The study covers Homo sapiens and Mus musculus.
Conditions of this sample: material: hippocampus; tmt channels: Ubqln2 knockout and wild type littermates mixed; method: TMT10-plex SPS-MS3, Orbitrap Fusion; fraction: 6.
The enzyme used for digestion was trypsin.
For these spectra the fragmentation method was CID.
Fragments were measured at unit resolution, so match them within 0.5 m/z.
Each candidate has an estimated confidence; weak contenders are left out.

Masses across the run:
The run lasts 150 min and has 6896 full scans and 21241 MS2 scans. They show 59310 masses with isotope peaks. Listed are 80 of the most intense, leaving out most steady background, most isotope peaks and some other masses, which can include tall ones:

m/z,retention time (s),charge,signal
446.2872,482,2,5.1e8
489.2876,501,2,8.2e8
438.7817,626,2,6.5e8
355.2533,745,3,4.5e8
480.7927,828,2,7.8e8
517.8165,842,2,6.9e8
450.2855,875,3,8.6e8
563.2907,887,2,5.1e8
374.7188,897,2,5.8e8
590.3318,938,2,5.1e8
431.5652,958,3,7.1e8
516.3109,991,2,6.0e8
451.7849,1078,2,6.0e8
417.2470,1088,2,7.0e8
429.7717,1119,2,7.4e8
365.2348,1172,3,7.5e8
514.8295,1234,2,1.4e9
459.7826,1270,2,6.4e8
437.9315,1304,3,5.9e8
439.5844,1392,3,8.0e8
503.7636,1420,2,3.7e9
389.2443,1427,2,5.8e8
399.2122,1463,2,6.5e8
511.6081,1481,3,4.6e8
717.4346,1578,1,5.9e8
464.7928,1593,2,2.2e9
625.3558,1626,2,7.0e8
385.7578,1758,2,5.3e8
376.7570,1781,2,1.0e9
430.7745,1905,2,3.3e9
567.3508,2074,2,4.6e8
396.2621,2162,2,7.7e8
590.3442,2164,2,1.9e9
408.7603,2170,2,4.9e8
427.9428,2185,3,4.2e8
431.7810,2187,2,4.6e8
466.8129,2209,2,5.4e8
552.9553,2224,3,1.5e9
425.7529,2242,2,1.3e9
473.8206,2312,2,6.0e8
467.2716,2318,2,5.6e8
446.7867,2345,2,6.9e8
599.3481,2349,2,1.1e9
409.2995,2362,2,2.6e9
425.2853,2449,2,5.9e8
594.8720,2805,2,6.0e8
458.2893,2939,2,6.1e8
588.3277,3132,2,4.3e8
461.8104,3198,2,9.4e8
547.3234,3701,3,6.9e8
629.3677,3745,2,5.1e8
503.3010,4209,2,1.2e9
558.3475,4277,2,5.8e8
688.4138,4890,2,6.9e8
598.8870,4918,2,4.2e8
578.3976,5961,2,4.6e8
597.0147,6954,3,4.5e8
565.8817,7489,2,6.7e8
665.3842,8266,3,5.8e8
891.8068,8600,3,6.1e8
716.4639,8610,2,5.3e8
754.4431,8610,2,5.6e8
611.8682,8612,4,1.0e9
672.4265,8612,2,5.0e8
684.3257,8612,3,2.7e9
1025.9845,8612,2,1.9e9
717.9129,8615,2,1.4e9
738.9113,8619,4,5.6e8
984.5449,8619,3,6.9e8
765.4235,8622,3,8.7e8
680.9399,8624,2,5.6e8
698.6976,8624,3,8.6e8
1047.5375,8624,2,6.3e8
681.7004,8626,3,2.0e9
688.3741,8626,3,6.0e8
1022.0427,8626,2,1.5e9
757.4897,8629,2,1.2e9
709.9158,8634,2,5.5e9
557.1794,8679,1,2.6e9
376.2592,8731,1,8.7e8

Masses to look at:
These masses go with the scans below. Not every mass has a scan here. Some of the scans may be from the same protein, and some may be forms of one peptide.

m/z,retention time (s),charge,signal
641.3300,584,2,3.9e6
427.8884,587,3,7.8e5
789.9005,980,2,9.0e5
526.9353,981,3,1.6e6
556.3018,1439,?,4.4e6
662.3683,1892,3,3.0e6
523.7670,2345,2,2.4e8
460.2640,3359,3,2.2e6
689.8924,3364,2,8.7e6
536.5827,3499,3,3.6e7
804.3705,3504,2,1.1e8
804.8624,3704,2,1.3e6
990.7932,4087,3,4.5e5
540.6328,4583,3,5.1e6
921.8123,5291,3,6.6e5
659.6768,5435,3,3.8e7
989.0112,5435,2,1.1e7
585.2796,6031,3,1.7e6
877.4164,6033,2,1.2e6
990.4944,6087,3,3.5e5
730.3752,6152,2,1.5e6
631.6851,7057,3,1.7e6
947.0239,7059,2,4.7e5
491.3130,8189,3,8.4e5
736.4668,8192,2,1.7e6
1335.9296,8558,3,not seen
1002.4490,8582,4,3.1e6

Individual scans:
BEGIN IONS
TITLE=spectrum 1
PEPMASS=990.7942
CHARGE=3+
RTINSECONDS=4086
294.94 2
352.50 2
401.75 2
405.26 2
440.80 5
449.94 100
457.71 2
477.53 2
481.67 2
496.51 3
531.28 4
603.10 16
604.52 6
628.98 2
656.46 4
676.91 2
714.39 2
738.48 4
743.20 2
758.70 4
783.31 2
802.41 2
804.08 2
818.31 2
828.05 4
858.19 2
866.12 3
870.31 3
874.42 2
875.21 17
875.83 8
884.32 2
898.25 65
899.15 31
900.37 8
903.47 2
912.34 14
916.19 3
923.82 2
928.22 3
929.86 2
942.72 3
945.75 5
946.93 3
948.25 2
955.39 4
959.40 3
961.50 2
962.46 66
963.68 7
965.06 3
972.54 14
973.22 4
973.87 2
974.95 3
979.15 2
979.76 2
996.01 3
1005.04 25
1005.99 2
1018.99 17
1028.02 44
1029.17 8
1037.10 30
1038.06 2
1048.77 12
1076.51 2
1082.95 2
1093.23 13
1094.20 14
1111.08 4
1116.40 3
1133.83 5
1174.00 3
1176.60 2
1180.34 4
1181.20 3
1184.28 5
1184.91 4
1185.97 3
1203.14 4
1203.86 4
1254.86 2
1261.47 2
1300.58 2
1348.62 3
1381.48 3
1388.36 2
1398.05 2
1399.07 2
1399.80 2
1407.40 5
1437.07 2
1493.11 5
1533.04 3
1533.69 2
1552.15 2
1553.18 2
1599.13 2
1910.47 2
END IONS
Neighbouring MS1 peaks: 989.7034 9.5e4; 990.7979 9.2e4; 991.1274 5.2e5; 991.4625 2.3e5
Peptide candidates:
#1 (tmt)-SSPSSSLSPGSGGTDSDSSYPPTPTTER (high)
From: Calmin (Clmn, Q8C5W0)
Ions assigned: 449.94 y8 2+, 962.46 b8, 898.25 y8, 1028.02 b20-H2O 2+, 899.15 y8 iso1, 1037.10 b20 2+, 1005.04 y20 2+, 875.21 b7, 603.10 y5, 912.34 b18 2+, 1048.77 y21 2+, 875.83 y17-NH3 2+ or y17-H2O 2+, 1184.28 b23 2+, 1133.83 b22 2+, 955.39 b19 2+, 531.28 y9 2+, 1116.40 b10, 783.31 y7-H2O, 1533.69 b15

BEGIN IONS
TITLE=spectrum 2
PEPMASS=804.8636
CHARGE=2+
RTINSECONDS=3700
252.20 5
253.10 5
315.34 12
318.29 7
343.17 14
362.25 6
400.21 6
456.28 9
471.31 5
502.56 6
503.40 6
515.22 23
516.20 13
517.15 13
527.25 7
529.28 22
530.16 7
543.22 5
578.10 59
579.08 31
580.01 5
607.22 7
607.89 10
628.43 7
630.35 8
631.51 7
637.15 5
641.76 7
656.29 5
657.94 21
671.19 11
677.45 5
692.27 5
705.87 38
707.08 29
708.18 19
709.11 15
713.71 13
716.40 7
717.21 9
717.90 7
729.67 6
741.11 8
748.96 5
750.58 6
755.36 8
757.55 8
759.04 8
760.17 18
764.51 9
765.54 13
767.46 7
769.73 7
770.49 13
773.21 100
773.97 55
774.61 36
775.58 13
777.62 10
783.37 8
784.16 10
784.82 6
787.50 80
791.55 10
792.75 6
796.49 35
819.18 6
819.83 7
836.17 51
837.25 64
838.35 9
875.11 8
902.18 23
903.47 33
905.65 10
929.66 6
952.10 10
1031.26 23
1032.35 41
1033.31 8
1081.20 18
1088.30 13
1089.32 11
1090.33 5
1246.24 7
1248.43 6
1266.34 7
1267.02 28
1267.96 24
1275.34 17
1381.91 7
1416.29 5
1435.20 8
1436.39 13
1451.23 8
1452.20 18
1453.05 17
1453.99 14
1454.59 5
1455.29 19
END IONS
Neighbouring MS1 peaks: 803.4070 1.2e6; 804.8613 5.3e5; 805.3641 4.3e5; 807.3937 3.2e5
Peptide candidates:
#1 (tmt)-LGEEDEQ(deam)GWC(cam)R (very high)
From: Protein kinase C and casein kinase substrate in neurons protein 1 (Pacsin1, Q61644)
Ions assigned: 773.21 b5, 578.10 y4, 836.17 y6, 796.49 prec-NH3 2+, 707.08 y5, 902.18 b6, 1031.26 b7, 529.28 b3, 343.17 b1, 1088.30 b8, 1089.32 b8 iso1, 1266.34 y10, 530.16 b3 iso1, 819.18 y6-NH3, 1248.43 y10-H2O, 400.21 b2

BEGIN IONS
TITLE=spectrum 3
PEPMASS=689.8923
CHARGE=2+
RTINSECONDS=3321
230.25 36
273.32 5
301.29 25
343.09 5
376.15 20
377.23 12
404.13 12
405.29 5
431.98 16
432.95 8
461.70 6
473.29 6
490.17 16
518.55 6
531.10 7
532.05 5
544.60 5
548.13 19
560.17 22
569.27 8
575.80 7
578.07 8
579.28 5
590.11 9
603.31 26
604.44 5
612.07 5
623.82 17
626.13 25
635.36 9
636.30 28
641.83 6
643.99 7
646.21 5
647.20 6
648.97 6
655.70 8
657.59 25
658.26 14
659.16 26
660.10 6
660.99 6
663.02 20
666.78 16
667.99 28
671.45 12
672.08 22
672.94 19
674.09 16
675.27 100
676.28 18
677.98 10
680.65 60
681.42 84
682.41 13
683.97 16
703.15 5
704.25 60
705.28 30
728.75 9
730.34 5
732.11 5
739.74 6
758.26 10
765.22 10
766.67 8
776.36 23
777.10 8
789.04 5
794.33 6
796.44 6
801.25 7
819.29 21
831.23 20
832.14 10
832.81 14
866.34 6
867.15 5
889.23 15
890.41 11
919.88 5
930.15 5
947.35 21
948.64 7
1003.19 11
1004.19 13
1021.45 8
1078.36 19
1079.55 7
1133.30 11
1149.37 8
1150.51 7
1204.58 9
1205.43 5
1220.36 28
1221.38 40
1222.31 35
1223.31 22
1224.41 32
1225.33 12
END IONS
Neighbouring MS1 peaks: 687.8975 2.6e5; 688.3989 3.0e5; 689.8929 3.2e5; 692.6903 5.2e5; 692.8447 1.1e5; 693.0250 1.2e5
Peptide candidates:
#1 (tmt)-AMQDTINK(tmt) (very high)
From: Neurofilament light polypeptide (Nefl, P08551)
Ions assigned: 675.27 b4, 680.65 prec-H2O 2+, 704.25 y4, 705.28 y4 iso1, 603.31 y3, 301.29 b1, 776.36 b5, 560.17 b3, 819.29 y5, 947.35 y6, 376.15 y1, 1078.36 y7, 676.28 b4 iso1, 490.17 y2, 431.98 b2, 889.23 b6, 658.26 b4-NH3, 404.13 a2, 758.26 b5-H2O, 801.25 y5-H2O, 1079.55 y7 iso1, 473.29 y2-NH3, 647.20 a4, 604.44 y3 iso1

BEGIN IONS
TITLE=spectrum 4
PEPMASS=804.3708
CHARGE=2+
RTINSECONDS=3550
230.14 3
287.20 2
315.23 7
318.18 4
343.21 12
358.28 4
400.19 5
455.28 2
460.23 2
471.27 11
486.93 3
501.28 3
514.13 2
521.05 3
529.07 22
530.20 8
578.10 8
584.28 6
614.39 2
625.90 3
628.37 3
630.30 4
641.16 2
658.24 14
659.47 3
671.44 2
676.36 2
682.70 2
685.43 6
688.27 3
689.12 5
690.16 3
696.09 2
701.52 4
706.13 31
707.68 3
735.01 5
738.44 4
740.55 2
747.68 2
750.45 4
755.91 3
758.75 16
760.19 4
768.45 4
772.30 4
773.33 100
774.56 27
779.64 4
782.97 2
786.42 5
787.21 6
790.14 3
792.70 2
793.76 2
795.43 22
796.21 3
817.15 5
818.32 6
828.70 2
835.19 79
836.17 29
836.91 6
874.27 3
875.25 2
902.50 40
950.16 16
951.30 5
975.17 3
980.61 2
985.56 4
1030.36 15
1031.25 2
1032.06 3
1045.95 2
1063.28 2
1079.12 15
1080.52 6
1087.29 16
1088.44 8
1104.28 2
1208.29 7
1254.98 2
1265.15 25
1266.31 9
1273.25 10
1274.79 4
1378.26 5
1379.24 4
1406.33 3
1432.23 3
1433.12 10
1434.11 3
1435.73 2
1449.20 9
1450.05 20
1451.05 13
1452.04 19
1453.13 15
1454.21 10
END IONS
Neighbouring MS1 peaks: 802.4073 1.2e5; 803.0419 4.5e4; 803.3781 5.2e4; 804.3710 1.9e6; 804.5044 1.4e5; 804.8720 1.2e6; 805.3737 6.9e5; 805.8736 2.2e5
Relative to scan 2, the neutral mass is about 0.99 Da lighter. The peaks in common include that scan's b1, b2, b3, b5, b6 and y4.
Peptide candidates:
#1 (tmt)-LGEEDEQGWC(cam)R (very high)
From: Protein kinase C and casein kinase substrate in neurons protein 1 (Pacsin1, Q61644)
Ions assigned: 773.33 b5, 835.19 y6, 902.50 b6, 706.13 y5, 836.17 y6 iso1, 1265.15 y10, 529.07 b3, 795.43 prec-H2O 2+, 1087.29 b8, 950.16 y7, 1030.36 b7, 1079.12 y8, 658.24 b4, 343.21 b1, 1273.25 b9, 1266.31 y10 iso1, 1088.44 b8 iso1, 578.10 y4, 530.20 b3 iso1, 1208.29 y9, 817.15 y6-H2O, 951.30 y7 iso1, 689.12 y5-NH3, 400.19 b2, 630.30 a4, 874.27 a6, 501.28 a3, 521.05 y3, 1031.25 b7 iso1

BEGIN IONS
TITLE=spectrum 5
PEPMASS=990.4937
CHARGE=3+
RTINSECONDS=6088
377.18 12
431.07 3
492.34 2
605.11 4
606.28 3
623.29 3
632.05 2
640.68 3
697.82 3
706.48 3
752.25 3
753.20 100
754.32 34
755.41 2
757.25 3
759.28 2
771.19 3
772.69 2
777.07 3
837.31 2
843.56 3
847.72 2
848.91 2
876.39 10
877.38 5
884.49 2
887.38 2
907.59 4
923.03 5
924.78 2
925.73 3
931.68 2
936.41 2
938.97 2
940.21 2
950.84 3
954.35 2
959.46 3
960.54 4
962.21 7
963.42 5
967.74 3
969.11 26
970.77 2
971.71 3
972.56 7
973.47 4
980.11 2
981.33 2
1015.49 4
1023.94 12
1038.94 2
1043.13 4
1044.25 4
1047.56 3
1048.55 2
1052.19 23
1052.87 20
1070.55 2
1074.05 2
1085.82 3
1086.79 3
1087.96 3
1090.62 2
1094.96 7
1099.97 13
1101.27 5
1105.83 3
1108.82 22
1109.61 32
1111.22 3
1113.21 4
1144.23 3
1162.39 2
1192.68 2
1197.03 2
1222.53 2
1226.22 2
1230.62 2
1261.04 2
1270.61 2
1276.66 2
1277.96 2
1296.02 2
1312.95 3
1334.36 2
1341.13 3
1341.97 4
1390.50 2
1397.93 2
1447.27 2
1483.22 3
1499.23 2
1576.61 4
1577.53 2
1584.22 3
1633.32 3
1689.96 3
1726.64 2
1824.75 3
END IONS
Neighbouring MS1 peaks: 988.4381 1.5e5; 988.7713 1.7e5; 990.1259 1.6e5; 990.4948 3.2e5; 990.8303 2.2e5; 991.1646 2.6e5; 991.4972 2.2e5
Peptide candidates:
#1 (tmt)-YVLTAVDGGGGGGGGEGGGGGGGAGLPPQQQR (very high)
From: MKIAA1400 protein (Pcdh10, Q80TE2)
Ions assigned: 753.20 y6, 754.32 y6 iso1, 1052.19 b25 2+, 1108.82 b26 2+, 1099.97 b26-H2O 2+, 377.18 y6 2+, 1023.94 b24 2+, 876.39 b6, 877.38 b6 iso1, 605.11 b3, 1576.61 b16, 431.07 y3, 1047.56 y26 2+, 1162.39 b10, 1390.50 b14, 1276.66 b12, 759.28 b5-H2O, 1577.53 b16 iso1

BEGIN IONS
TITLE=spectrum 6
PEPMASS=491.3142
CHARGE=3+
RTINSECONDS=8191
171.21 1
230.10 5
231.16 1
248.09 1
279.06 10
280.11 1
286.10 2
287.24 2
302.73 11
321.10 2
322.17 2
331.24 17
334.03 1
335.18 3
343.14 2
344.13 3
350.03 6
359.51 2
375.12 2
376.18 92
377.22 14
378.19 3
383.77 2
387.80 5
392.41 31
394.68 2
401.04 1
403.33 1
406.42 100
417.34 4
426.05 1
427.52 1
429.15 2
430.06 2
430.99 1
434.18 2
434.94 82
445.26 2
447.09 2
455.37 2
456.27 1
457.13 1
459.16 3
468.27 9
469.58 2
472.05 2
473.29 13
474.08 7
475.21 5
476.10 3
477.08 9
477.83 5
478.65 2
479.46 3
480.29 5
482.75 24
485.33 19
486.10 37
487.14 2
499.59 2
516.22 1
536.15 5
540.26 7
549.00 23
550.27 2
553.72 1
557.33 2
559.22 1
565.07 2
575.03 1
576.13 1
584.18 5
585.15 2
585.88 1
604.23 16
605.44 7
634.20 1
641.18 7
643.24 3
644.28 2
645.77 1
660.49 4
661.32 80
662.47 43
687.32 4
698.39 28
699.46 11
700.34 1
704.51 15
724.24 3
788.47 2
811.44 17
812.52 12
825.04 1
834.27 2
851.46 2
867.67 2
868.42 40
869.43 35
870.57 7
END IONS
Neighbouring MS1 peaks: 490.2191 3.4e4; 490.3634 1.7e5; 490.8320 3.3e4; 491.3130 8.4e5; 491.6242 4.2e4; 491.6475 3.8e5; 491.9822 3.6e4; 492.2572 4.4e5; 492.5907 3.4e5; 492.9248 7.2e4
Peptide candidates:
#1 (tmt)-LLQNIGIDK(tmt) (very high)
From: Zinc transporter ZIP6 (Slc39a6, Q8C145)
Ions assigned: 406.42 b5 2+, 376.18 y1, 434.94 b6 2+, 661.32 y4, 662.47 y4 iso1, 868.42 b6, 698.39 b4, 482.75 b7-H2O 2+ or b7-NH3 2+, 549.00 b8 2+, 485.33 prec-H2O 3+, 811.44 b5, 331.24 y4 2+, 604.23 y3, 377.22 y1 iso1, 473.29 y2-H2O, 699.46 b4 iso1, 302.73 y3 2+, 387.80 y5 2+, 343.14 b1

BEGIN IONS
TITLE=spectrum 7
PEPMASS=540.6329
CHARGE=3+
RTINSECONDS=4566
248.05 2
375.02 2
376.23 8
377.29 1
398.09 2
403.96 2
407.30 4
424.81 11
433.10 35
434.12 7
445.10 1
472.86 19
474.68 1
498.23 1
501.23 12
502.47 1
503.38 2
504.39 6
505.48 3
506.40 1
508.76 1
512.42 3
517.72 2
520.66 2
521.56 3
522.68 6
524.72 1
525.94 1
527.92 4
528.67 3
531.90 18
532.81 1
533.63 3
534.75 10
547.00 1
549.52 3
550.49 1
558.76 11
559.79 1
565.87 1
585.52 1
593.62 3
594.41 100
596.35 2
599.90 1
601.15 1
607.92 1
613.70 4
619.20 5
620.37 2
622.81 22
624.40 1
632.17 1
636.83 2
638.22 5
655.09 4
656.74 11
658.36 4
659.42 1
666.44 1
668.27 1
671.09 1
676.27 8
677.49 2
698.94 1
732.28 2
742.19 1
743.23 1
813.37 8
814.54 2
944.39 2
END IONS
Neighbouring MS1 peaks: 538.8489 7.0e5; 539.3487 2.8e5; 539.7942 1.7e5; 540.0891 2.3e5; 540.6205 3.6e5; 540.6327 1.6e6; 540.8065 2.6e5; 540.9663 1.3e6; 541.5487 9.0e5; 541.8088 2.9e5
Peptide candidates:
#1 (tmt)-NTPISAMGDAGK(tmt) (very high)
From: MAP7 domain-containing protein 2 (Map7d2, A2AG50)
Ions assigned: 594.41 b10 2+, 433.10 y2, 622.81 b11 2+, 472.86 b7 2+, 501.23 b8 2+, 558.76 b9 2+, 534.75 prec-H2O 3+, 813.37 b6, 376.23 y1, 676.27 y5, 434.12 y2 iso1, 504.39 y3, 638.22 b4-NH3, 619.20 y4, 407.30 b6 2+, 658.36 y5-H2O, 613.70 b11-H2O 2+, 505.48 y3 iso1, 398.09 b6-H2O 2+, 814.54 b6 iso1, 620.37 y4 iso1, 659.42 y5-H2O iso1, 377.29 y1 iso1

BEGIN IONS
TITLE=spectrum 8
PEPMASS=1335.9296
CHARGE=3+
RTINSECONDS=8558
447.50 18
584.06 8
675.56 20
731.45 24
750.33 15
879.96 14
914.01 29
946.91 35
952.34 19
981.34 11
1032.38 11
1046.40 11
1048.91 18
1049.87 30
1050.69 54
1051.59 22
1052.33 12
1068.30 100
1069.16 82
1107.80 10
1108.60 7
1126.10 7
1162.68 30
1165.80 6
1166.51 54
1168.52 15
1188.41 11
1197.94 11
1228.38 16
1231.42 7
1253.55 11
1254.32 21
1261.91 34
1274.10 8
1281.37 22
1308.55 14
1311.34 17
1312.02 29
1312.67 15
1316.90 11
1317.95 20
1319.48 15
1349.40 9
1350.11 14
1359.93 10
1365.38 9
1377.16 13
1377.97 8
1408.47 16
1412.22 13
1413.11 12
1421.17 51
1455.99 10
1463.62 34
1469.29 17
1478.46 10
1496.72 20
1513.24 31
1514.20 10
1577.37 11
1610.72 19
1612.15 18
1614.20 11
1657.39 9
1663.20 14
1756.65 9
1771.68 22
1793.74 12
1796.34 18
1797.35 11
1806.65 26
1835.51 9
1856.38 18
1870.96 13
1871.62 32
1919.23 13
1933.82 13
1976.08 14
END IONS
Peptide candidates:
#1 (tmt)-GQTYATEWSDDESGNPFGGNEANGGANPFEDDAK(tmt) (high)
From: Protein kinase C and casein kinase substrate in neurons protein 1 (Pacsin1, Q61644)
Ions assigned: 1068.30 y19 2+, 1166.51 b8, 1050.69 y7, 946.91 y17 2+, 1261.91 y23 2+, 1463.62 y12, 1513.24 y27 2+, 1051.59 y7 iso1, 675.56 y11 2+, 1048.91 b17-H2O 2+, 447.50 y2, 1796.34 y32 2+, 750.33 b5, 1319.48 y24 2+, 1377.16 y25 2+ or b25-H2O 2+, 1197.94 y22 2+, 1032.38 y7-H2O, 1253.55 b9, 1478.46 b27 2+, 1756.65 b14

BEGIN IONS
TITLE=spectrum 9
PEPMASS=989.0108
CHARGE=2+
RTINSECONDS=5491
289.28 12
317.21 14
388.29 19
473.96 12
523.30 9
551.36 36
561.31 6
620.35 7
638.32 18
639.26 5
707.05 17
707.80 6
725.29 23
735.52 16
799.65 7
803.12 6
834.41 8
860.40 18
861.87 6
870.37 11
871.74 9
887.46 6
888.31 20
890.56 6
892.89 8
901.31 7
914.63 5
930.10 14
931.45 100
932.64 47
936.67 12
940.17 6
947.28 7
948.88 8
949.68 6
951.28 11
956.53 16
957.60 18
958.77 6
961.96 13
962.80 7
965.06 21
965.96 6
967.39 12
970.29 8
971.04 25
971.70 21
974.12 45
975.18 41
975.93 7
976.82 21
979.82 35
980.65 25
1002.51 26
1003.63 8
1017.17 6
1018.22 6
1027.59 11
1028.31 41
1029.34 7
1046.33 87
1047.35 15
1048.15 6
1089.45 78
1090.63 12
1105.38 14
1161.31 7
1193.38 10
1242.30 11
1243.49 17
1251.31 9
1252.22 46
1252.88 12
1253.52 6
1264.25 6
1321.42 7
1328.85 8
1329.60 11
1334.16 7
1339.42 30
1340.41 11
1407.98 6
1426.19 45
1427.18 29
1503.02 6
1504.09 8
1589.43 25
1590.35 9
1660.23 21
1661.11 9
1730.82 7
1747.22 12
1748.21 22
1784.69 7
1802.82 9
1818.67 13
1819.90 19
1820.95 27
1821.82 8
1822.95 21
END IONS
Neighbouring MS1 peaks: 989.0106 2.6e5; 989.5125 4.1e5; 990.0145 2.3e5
Peptide candidates:
#1 (tmt)-SAYSSYSAPVSSSLSVR (very high)
From: Neurofilament light polypeptide (Nefl, P08551)
Ions assigned: 931.45 y9, 1046.33 b8, 1089.45 y11, 932.64 y9 iso1, 1252.22 y12, 1028.31 b8-H2O, 551.36 b3, 979.82 prec-H2O 2+, 1339.42 y13, 1002.51 y10, 1589.43 y15, 725.29 b5, 888.31 b6, 388.29 b2, 638.32 b4, 860.40 a6, 707.05 b5-H2O, 1047.35 b8 iso1, 317.21 b1, 1090.63 y11 iso1, 473.96 y4, 1329.60 b11, 1242.30 b10, 870.37 b6-H2O, 1340.41 y13 iso1, 523.30 a3, 1590.35 y15 iso1, 1802.82 b16, 1003.63 y10 iso1, 834.41 y8, 1029.34 b8-H2O iso1, 1784.69 b16-H2O, 620.35 b4-H2O, 1321.42 y13-H2O, 947.28 a7, 561.31 y5, 639.26 b4 iso1

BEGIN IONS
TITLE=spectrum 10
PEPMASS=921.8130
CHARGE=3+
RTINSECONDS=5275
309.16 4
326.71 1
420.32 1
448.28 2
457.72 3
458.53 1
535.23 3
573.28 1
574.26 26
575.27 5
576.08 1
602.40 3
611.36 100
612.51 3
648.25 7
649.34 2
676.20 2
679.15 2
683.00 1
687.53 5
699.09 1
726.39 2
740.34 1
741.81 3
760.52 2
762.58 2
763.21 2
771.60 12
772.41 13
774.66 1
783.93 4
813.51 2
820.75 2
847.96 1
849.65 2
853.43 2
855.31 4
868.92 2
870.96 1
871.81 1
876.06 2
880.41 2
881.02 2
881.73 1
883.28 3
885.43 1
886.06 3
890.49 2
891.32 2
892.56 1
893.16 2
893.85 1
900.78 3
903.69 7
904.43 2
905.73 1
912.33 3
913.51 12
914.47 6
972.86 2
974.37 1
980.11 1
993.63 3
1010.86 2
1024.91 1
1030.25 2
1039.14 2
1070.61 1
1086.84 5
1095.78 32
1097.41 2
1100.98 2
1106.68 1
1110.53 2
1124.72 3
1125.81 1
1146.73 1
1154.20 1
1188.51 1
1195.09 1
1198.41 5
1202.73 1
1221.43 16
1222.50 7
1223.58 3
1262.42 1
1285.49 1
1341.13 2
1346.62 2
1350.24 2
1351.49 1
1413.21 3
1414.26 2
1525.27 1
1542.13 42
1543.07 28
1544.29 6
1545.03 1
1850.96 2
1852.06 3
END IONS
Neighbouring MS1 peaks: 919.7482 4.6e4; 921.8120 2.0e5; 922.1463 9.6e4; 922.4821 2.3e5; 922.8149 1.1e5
Peptide candidates:
#1 (tmt)-ENGPVESQQSQEPPNPELPTK(tmt) (very high)
From: Calmin (Clmn, Q8C5W0)
Ions assigned: 611.36 y9 2+, 1095.78 b18 2+, 574.26 y3, 1221.43 y9, 771.60 b12 2+, 913.51 y6, 1222.50 y9 iso1, 914.47 y6 iso1, 687.53 y4, 1198.41 b9, 575.27 y3 iso1, 855.31 b6, 1124.72 y8, 1039.14 b17 2+, 726.39 b5, 1125.81 y8 iso1

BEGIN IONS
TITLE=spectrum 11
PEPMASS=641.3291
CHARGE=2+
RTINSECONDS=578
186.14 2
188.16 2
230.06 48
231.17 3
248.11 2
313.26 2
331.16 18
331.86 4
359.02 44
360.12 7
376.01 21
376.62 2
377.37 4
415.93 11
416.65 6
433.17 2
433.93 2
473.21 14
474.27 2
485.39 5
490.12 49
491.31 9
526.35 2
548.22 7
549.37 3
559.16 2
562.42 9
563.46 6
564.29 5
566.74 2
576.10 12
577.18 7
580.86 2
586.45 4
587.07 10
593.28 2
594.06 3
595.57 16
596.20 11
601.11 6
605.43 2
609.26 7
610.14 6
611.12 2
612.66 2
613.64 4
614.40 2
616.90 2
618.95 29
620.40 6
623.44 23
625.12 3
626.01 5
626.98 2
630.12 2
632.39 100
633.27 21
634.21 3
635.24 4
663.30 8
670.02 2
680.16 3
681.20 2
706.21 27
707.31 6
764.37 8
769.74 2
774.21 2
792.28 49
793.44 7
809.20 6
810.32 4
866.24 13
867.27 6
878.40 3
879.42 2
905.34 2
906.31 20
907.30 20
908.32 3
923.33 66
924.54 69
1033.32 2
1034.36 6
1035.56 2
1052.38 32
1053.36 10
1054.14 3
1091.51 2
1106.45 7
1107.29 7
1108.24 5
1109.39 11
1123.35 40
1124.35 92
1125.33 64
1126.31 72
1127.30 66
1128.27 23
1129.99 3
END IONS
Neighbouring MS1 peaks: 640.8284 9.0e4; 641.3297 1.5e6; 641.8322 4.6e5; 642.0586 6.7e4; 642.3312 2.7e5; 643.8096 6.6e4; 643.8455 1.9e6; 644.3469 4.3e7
Peptide candidates:
#1 (tmt)-EGC(cam)SENK(tmt) (very high)
From: G protein-regulated inducer of neurite outgrowth 3 (Gprin3, Q8BWS5)
Ions assigned: 632.39 prec-H2O 2+, 923.33 y6, 792.28 b5, 490.12 y2, 359.02 b1, 706.21 y4, 376.01 y1, 906.31 b6, 331.16 a1, 473.21 y2-NH3, 866.24 y5, 576.10 b3, 415.93 b2, 491.31 y2 iso1, 793.44 b5 iso1, 360.12 b1 iso1, 707.31 y4 iso1, 601.11 y3-H2O, 867.27 y5 iso1, 474.27 y2-NH3 iso1, 905.34 y6-H2O, 774.21 b5-H2O

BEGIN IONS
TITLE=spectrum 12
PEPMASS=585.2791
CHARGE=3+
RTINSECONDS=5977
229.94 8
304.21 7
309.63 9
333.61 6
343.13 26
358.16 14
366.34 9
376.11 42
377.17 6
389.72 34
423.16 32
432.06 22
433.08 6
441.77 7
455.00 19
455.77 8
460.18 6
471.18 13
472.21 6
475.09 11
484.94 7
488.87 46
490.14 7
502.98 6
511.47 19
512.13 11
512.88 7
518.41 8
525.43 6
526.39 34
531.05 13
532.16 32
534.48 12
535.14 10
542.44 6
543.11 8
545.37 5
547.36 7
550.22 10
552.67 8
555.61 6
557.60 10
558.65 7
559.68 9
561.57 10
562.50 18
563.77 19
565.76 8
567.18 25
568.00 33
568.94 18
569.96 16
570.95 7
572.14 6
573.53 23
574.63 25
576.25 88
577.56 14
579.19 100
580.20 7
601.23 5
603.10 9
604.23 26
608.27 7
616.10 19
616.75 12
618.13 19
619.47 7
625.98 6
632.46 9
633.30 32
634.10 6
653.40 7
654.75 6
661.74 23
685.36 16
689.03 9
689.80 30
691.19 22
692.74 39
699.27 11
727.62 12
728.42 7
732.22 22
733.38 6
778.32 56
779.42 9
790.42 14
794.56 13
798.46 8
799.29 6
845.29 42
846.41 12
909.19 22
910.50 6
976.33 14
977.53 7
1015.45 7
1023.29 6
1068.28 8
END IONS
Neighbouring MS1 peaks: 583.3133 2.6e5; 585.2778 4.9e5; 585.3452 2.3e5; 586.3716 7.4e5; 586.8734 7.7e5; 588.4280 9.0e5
Peptide candidates:
#1 (tmt)-LC(cam)NDLMSC(cam)VQER (very high)
From: Protein kinase C and casein kinase substrate in neurons protein 1 (Pacsin1, Q61644)
Ions assigned: 579.19 prec-H2O 3+, 778.32 y6, 488.87 b6 2+, 845.29 b5, 389.72 y6 2+, 532.16 b7 2+, 343.13 b1, 661.74 b9 2+, 732.22 b4, 909.19 y7, 432.06 y3, 691.19 y5, 455.00 y7 2+, 976.33 b6, 790.42 b11 2+, 531.05 y4, 846.41 b5 iso1, 475.09 a2, 512.13 y8 2+, 779.42 y6 iso1, 977.53 b6 iso1, 433.08 y3 iso1, 733.38 b4 iso1

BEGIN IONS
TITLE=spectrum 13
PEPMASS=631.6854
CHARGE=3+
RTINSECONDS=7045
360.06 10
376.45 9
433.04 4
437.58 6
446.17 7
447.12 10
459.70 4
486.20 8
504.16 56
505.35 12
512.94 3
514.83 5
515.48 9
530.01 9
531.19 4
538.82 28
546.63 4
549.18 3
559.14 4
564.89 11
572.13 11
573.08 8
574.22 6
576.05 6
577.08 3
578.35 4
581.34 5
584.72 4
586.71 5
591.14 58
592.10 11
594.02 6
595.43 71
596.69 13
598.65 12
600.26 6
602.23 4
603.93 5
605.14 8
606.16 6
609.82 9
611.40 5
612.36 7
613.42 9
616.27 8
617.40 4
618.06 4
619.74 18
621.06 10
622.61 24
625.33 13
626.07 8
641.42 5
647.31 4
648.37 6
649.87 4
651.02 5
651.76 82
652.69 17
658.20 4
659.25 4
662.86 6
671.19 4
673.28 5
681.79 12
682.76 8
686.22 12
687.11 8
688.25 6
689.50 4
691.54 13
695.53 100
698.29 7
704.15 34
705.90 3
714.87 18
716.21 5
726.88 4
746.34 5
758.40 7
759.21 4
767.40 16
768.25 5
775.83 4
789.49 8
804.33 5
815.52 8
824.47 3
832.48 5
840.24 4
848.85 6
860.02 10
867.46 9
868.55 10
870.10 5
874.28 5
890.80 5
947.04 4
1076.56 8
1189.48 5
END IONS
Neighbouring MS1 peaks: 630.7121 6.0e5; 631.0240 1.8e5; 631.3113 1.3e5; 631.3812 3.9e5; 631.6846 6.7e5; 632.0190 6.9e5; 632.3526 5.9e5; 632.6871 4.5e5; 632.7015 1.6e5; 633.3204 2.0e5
Peptide candidates:
#1 (tmt)-LGLQYSQGLISGSNAR (very high)
From: Translation initiation factor eIF2B subunit delta (Eif2b4, Q61749)
Ions assigned: 695.53 b11 2+, 651.76 b10 2+, 595.43 b9 2+, 591.14 y6, 504.16 y5, 704.15 y7, 538.82 b8 2+, 714.87 b12-H2O 2+, 686.22 y7-H2O or b11-H2O 2+, 681.79 y13-H2O 2+, 505.35 y5 iso1, 592.10 y6 iso1, 860.02 b15 2+, 447.12 y4, 360.06 y3, 486.20 y5-H2O, 1076.56 b8, 437.58 y9 2+, 1189.48 b9, 804.33 b5, 775.83 y15 2+

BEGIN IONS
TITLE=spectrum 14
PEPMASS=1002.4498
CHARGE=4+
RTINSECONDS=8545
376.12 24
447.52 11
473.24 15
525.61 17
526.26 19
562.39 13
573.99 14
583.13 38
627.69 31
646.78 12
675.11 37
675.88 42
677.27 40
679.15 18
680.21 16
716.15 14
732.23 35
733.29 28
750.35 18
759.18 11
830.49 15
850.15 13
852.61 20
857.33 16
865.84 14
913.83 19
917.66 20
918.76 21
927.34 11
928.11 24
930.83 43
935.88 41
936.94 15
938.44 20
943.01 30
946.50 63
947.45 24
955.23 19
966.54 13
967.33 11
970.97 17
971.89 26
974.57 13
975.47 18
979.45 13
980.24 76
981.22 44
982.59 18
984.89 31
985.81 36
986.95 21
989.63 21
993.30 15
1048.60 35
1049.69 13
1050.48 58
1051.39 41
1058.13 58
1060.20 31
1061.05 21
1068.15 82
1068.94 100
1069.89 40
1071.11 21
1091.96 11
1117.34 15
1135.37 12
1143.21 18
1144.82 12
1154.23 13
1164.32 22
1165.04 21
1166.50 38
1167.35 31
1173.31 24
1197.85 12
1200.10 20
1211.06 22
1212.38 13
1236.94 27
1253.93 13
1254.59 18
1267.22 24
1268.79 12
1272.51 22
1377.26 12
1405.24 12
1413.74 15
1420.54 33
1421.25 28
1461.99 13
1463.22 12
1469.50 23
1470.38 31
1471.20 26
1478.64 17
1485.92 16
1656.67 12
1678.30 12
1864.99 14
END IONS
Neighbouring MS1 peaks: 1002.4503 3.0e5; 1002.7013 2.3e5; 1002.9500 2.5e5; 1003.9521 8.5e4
Peptide candidates:
#1 (tmt)-GQTYATEWSDDESGNPFGGNEANGGANPFEDDAK(tmt) selected as M+1 (very high)
From: Protein kinase C and casein kinase substrate in neurons protein 1 (Pacsin1, Q61644)
Ions assigned: 1068.94 y19 2+, 980.24 b7, 946.50 y17 2+, 1058.13 b17 2+, 1050.48 y7, 981.22 b7 iso1, 1051.39 y7 iso1, 677.27 y4, 1166.50 b8, 732.23 b5-H2O or y12 2+, 1420.54 y26 2+, 1167.35 b8 iso1, 1236.94 b21 2+, 376.12 y1, 1164.32 y8, 679.15 b4, 750.35 b5, 1478.64 b27 2+, 562.39 y3, 1154.23 y21 2+, 1197.85 y22 2+, 1377.26 y25 2+ or b25-H2O 2+, 646.78 y10 2+

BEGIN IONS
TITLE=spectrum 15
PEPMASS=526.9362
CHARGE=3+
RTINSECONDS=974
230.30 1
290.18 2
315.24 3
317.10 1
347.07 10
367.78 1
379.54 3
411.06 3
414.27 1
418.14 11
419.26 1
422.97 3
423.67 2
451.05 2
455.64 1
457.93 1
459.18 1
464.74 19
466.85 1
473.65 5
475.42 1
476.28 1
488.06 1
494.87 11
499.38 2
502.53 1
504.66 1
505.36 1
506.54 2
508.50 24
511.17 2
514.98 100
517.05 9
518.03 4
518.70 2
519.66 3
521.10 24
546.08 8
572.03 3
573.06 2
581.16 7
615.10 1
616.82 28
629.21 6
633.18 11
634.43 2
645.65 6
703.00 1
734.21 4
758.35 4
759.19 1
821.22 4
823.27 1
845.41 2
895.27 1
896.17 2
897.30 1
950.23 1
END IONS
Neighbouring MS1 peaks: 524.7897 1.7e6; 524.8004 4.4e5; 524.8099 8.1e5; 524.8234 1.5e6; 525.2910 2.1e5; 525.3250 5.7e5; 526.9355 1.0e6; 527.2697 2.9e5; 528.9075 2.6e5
Peptide candidates:
#1 (tmt)-ATGAVESTSQAGDR (very high)
From: Protein kinase C and casein kinase substrate in neurons protein 1 (Pacsin1, Q61644)
Ions assigned: 616.82 b11 2+, 521.10 prec-H2O 3+, 464.74 b8-H2O 2+, 418.14 y4, 633.18 y6, 347.07 y3, 517.05 b9 2+, 546.08 y5, 581.16 b10 2+, 629.21 b5, 473.65 b8 2+, 758.35 b6, 821.22 y8, 734.21 y7, 411.06 y8 2+, 290.18 y2, 419.26 y4 iso1, 759.19 b6 iso1

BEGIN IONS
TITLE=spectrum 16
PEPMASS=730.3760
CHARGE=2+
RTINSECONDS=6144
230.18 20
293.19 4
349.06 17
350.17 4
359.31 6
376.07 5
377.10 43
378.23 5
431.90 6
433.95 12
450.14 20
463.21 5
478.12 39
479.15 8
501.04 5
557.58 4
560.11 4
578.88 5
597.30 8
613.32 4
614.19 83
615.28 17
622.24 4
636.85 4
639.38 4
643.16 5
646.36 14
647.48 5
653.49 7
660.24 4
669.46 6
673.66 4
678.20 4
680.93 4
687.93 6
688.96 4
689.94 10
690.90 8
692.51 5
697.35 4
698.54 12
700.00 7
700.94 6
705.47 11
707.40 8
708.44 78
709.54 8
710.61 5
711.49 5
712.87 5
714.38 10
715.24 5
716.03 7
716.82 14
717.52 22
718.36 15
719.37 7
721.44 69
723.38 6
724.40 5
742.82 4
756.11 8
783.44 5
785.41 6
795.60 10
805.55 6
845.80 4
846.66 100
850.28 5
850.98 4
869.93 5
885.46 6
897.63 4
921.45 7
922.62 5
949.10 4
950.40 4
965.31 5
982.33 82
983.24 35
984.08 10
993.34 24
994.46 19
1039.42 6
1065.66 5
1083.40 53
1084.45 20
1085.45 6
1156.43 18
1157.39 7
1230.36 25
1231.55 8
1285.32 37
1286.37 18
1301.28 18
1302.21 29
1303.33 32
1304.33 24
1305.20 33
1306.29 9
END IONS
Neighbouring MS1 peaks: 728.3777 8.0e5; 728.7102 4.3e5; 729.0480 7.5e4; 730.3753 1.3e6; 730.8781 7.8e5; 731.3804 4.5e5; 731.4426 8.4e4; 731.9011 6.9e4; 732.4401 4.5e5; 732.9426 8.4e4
Peptide candidates:
#1 (tmt)-FTPAAEFYER (very high)
From: Sodium-dependent noradrenaline transporter (Slc6a2, O55192)
Ions assigned: 614.19 y4, 982.33 y8, 721.44 prec-H2O 2+, 1083.40 y9, 377.10 b1, 478.12 b2, 983.24 y8 iso1, 993.34 b7, 450.14 a2, 1084.45 y9 iso1, 994.46 b7 iso1, 1156.43 b8, 349.06 a1, 615.28 y4 iso1, 646.36 b4, 479.15 b2 iso1, 1157.39 b8 iso1, 378.23 b1 iso1, 647.48 b4 iso1

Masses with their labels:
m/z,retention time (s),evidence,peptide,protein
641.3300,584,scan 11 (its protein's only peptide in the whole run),(tmt)-EGC(cam)SENK(tmt),Gprin3 (rests on one peptide)
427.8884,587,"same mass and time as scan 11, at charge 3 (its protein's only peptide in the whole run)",(tmt)-EGC(cam)SENK(tmt),Gprin3 (rests on one peptide)
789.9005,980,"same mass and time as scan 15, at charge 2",(tmt)-ATGAVESTSQAGDR,Pacsin1
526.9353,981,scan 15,(tmt)-ATGAVESTSQAGDR,Pacsin1
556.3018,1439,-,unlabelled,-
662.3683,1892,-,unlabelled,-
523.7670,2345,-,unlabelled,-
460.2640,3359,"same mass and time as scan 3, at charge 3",(tmt)-AMQDTINK(tmt),Nefl
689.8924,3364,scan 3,(tmt)-AMQDTINK(tmt),Nefl
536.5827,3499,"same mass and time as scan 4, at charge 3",(tmt)-LGEEDEQGWC(cam)R,Pacsin1
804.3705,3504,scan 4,(tmt)-LGEEDEQGWC(cam)R,Pacsin1
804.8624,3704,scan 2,(tmt)-LGEEDEQ(deam)GWC(cam)R,Pacsin1
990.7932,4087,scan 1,(tmt)-SSPSSSLSPGSGGTDSDSSYPPTPTTER,Clmn
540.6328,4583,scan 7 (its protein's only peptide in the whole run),(tmt)-NTPISAMGDAGK(tmt),Map7d2 (rests on one peptide)
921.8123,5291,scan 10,(tmt)-ENGPVESQQSQEPPNPELPTK(tmt),Clmn
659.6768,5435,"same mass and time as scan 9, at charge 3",(tmt)-SAYSSYSAPVSSSLSVR,Nefl
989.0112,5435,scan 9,(tmt)-SAYSSYSAPVSSSLSVR,Nefl
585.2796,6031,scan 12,(tmt)-LC(cam)NDLMSC(cam)VQER,Pacsin1
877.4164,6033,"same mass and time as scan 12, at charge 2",(tmt)-LC(cam)NDLMSC(cam)VQER,Pacsin1
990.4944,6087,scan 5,(tmt)-YVLTAVDGGGGGGGGEGGGGGGGAGLPPQQQR,Pcdh10
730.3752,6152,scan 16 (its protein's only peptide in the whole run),(tmt)-FTPAAEFYER,Slc6a2 (rests on one peptide)
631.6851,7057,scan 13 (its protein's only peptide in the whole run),(tmt)-LGLQYSQGLISGSNAR,Eif2b4 (rests on one peptide)
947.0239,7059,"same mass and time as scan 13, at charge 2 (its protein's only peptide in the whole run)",(tmt)-LGLQYSQGLISGSNAR,Eif2b4 (rests on one peptide)
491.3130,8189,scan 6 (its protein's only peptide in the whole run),(tmt)-LLQNIGIDK(tmt),Slc39a6 (rests on one peptide)
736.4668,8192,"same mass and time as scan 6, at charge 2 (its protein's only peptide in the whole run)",(tmt)-LLQNIGIDK(tmt),Slc39a6 (rests on one peptide)
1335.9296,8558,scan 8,(tmt)-GQTYATEWSDDESGNPFGGNEANGGANPFEDDAK(tmt),Pacsin1
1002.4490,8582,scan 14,(tmt)-GQTYATEWSDDESGNPFGGNEANGGANPFEDDAK(tmt) selected as M+1,Pacsin1

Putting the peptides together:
- Scans 1 and 10: 2 peptides of Calmin (Clmn, Q8C5W0). These scans cover residues 150-177 and 847-867 of its 1052 residues.
- Scans 2, 4, 8, 12, 14 and 15: 4 peptides of Protein kinase C and casein kinase substrate in neurons protein 1 (Pacsin1, Q61644). These scans cover residues 35-46, 328-341, 350-383 and 412-422 of its 441 residues.
- Scans 3 and 9: 2 peptides of Neurofilament light polypeptide (Nefl, P08551). These scans cover residues 38-54 and 347-354 of its 543 residues.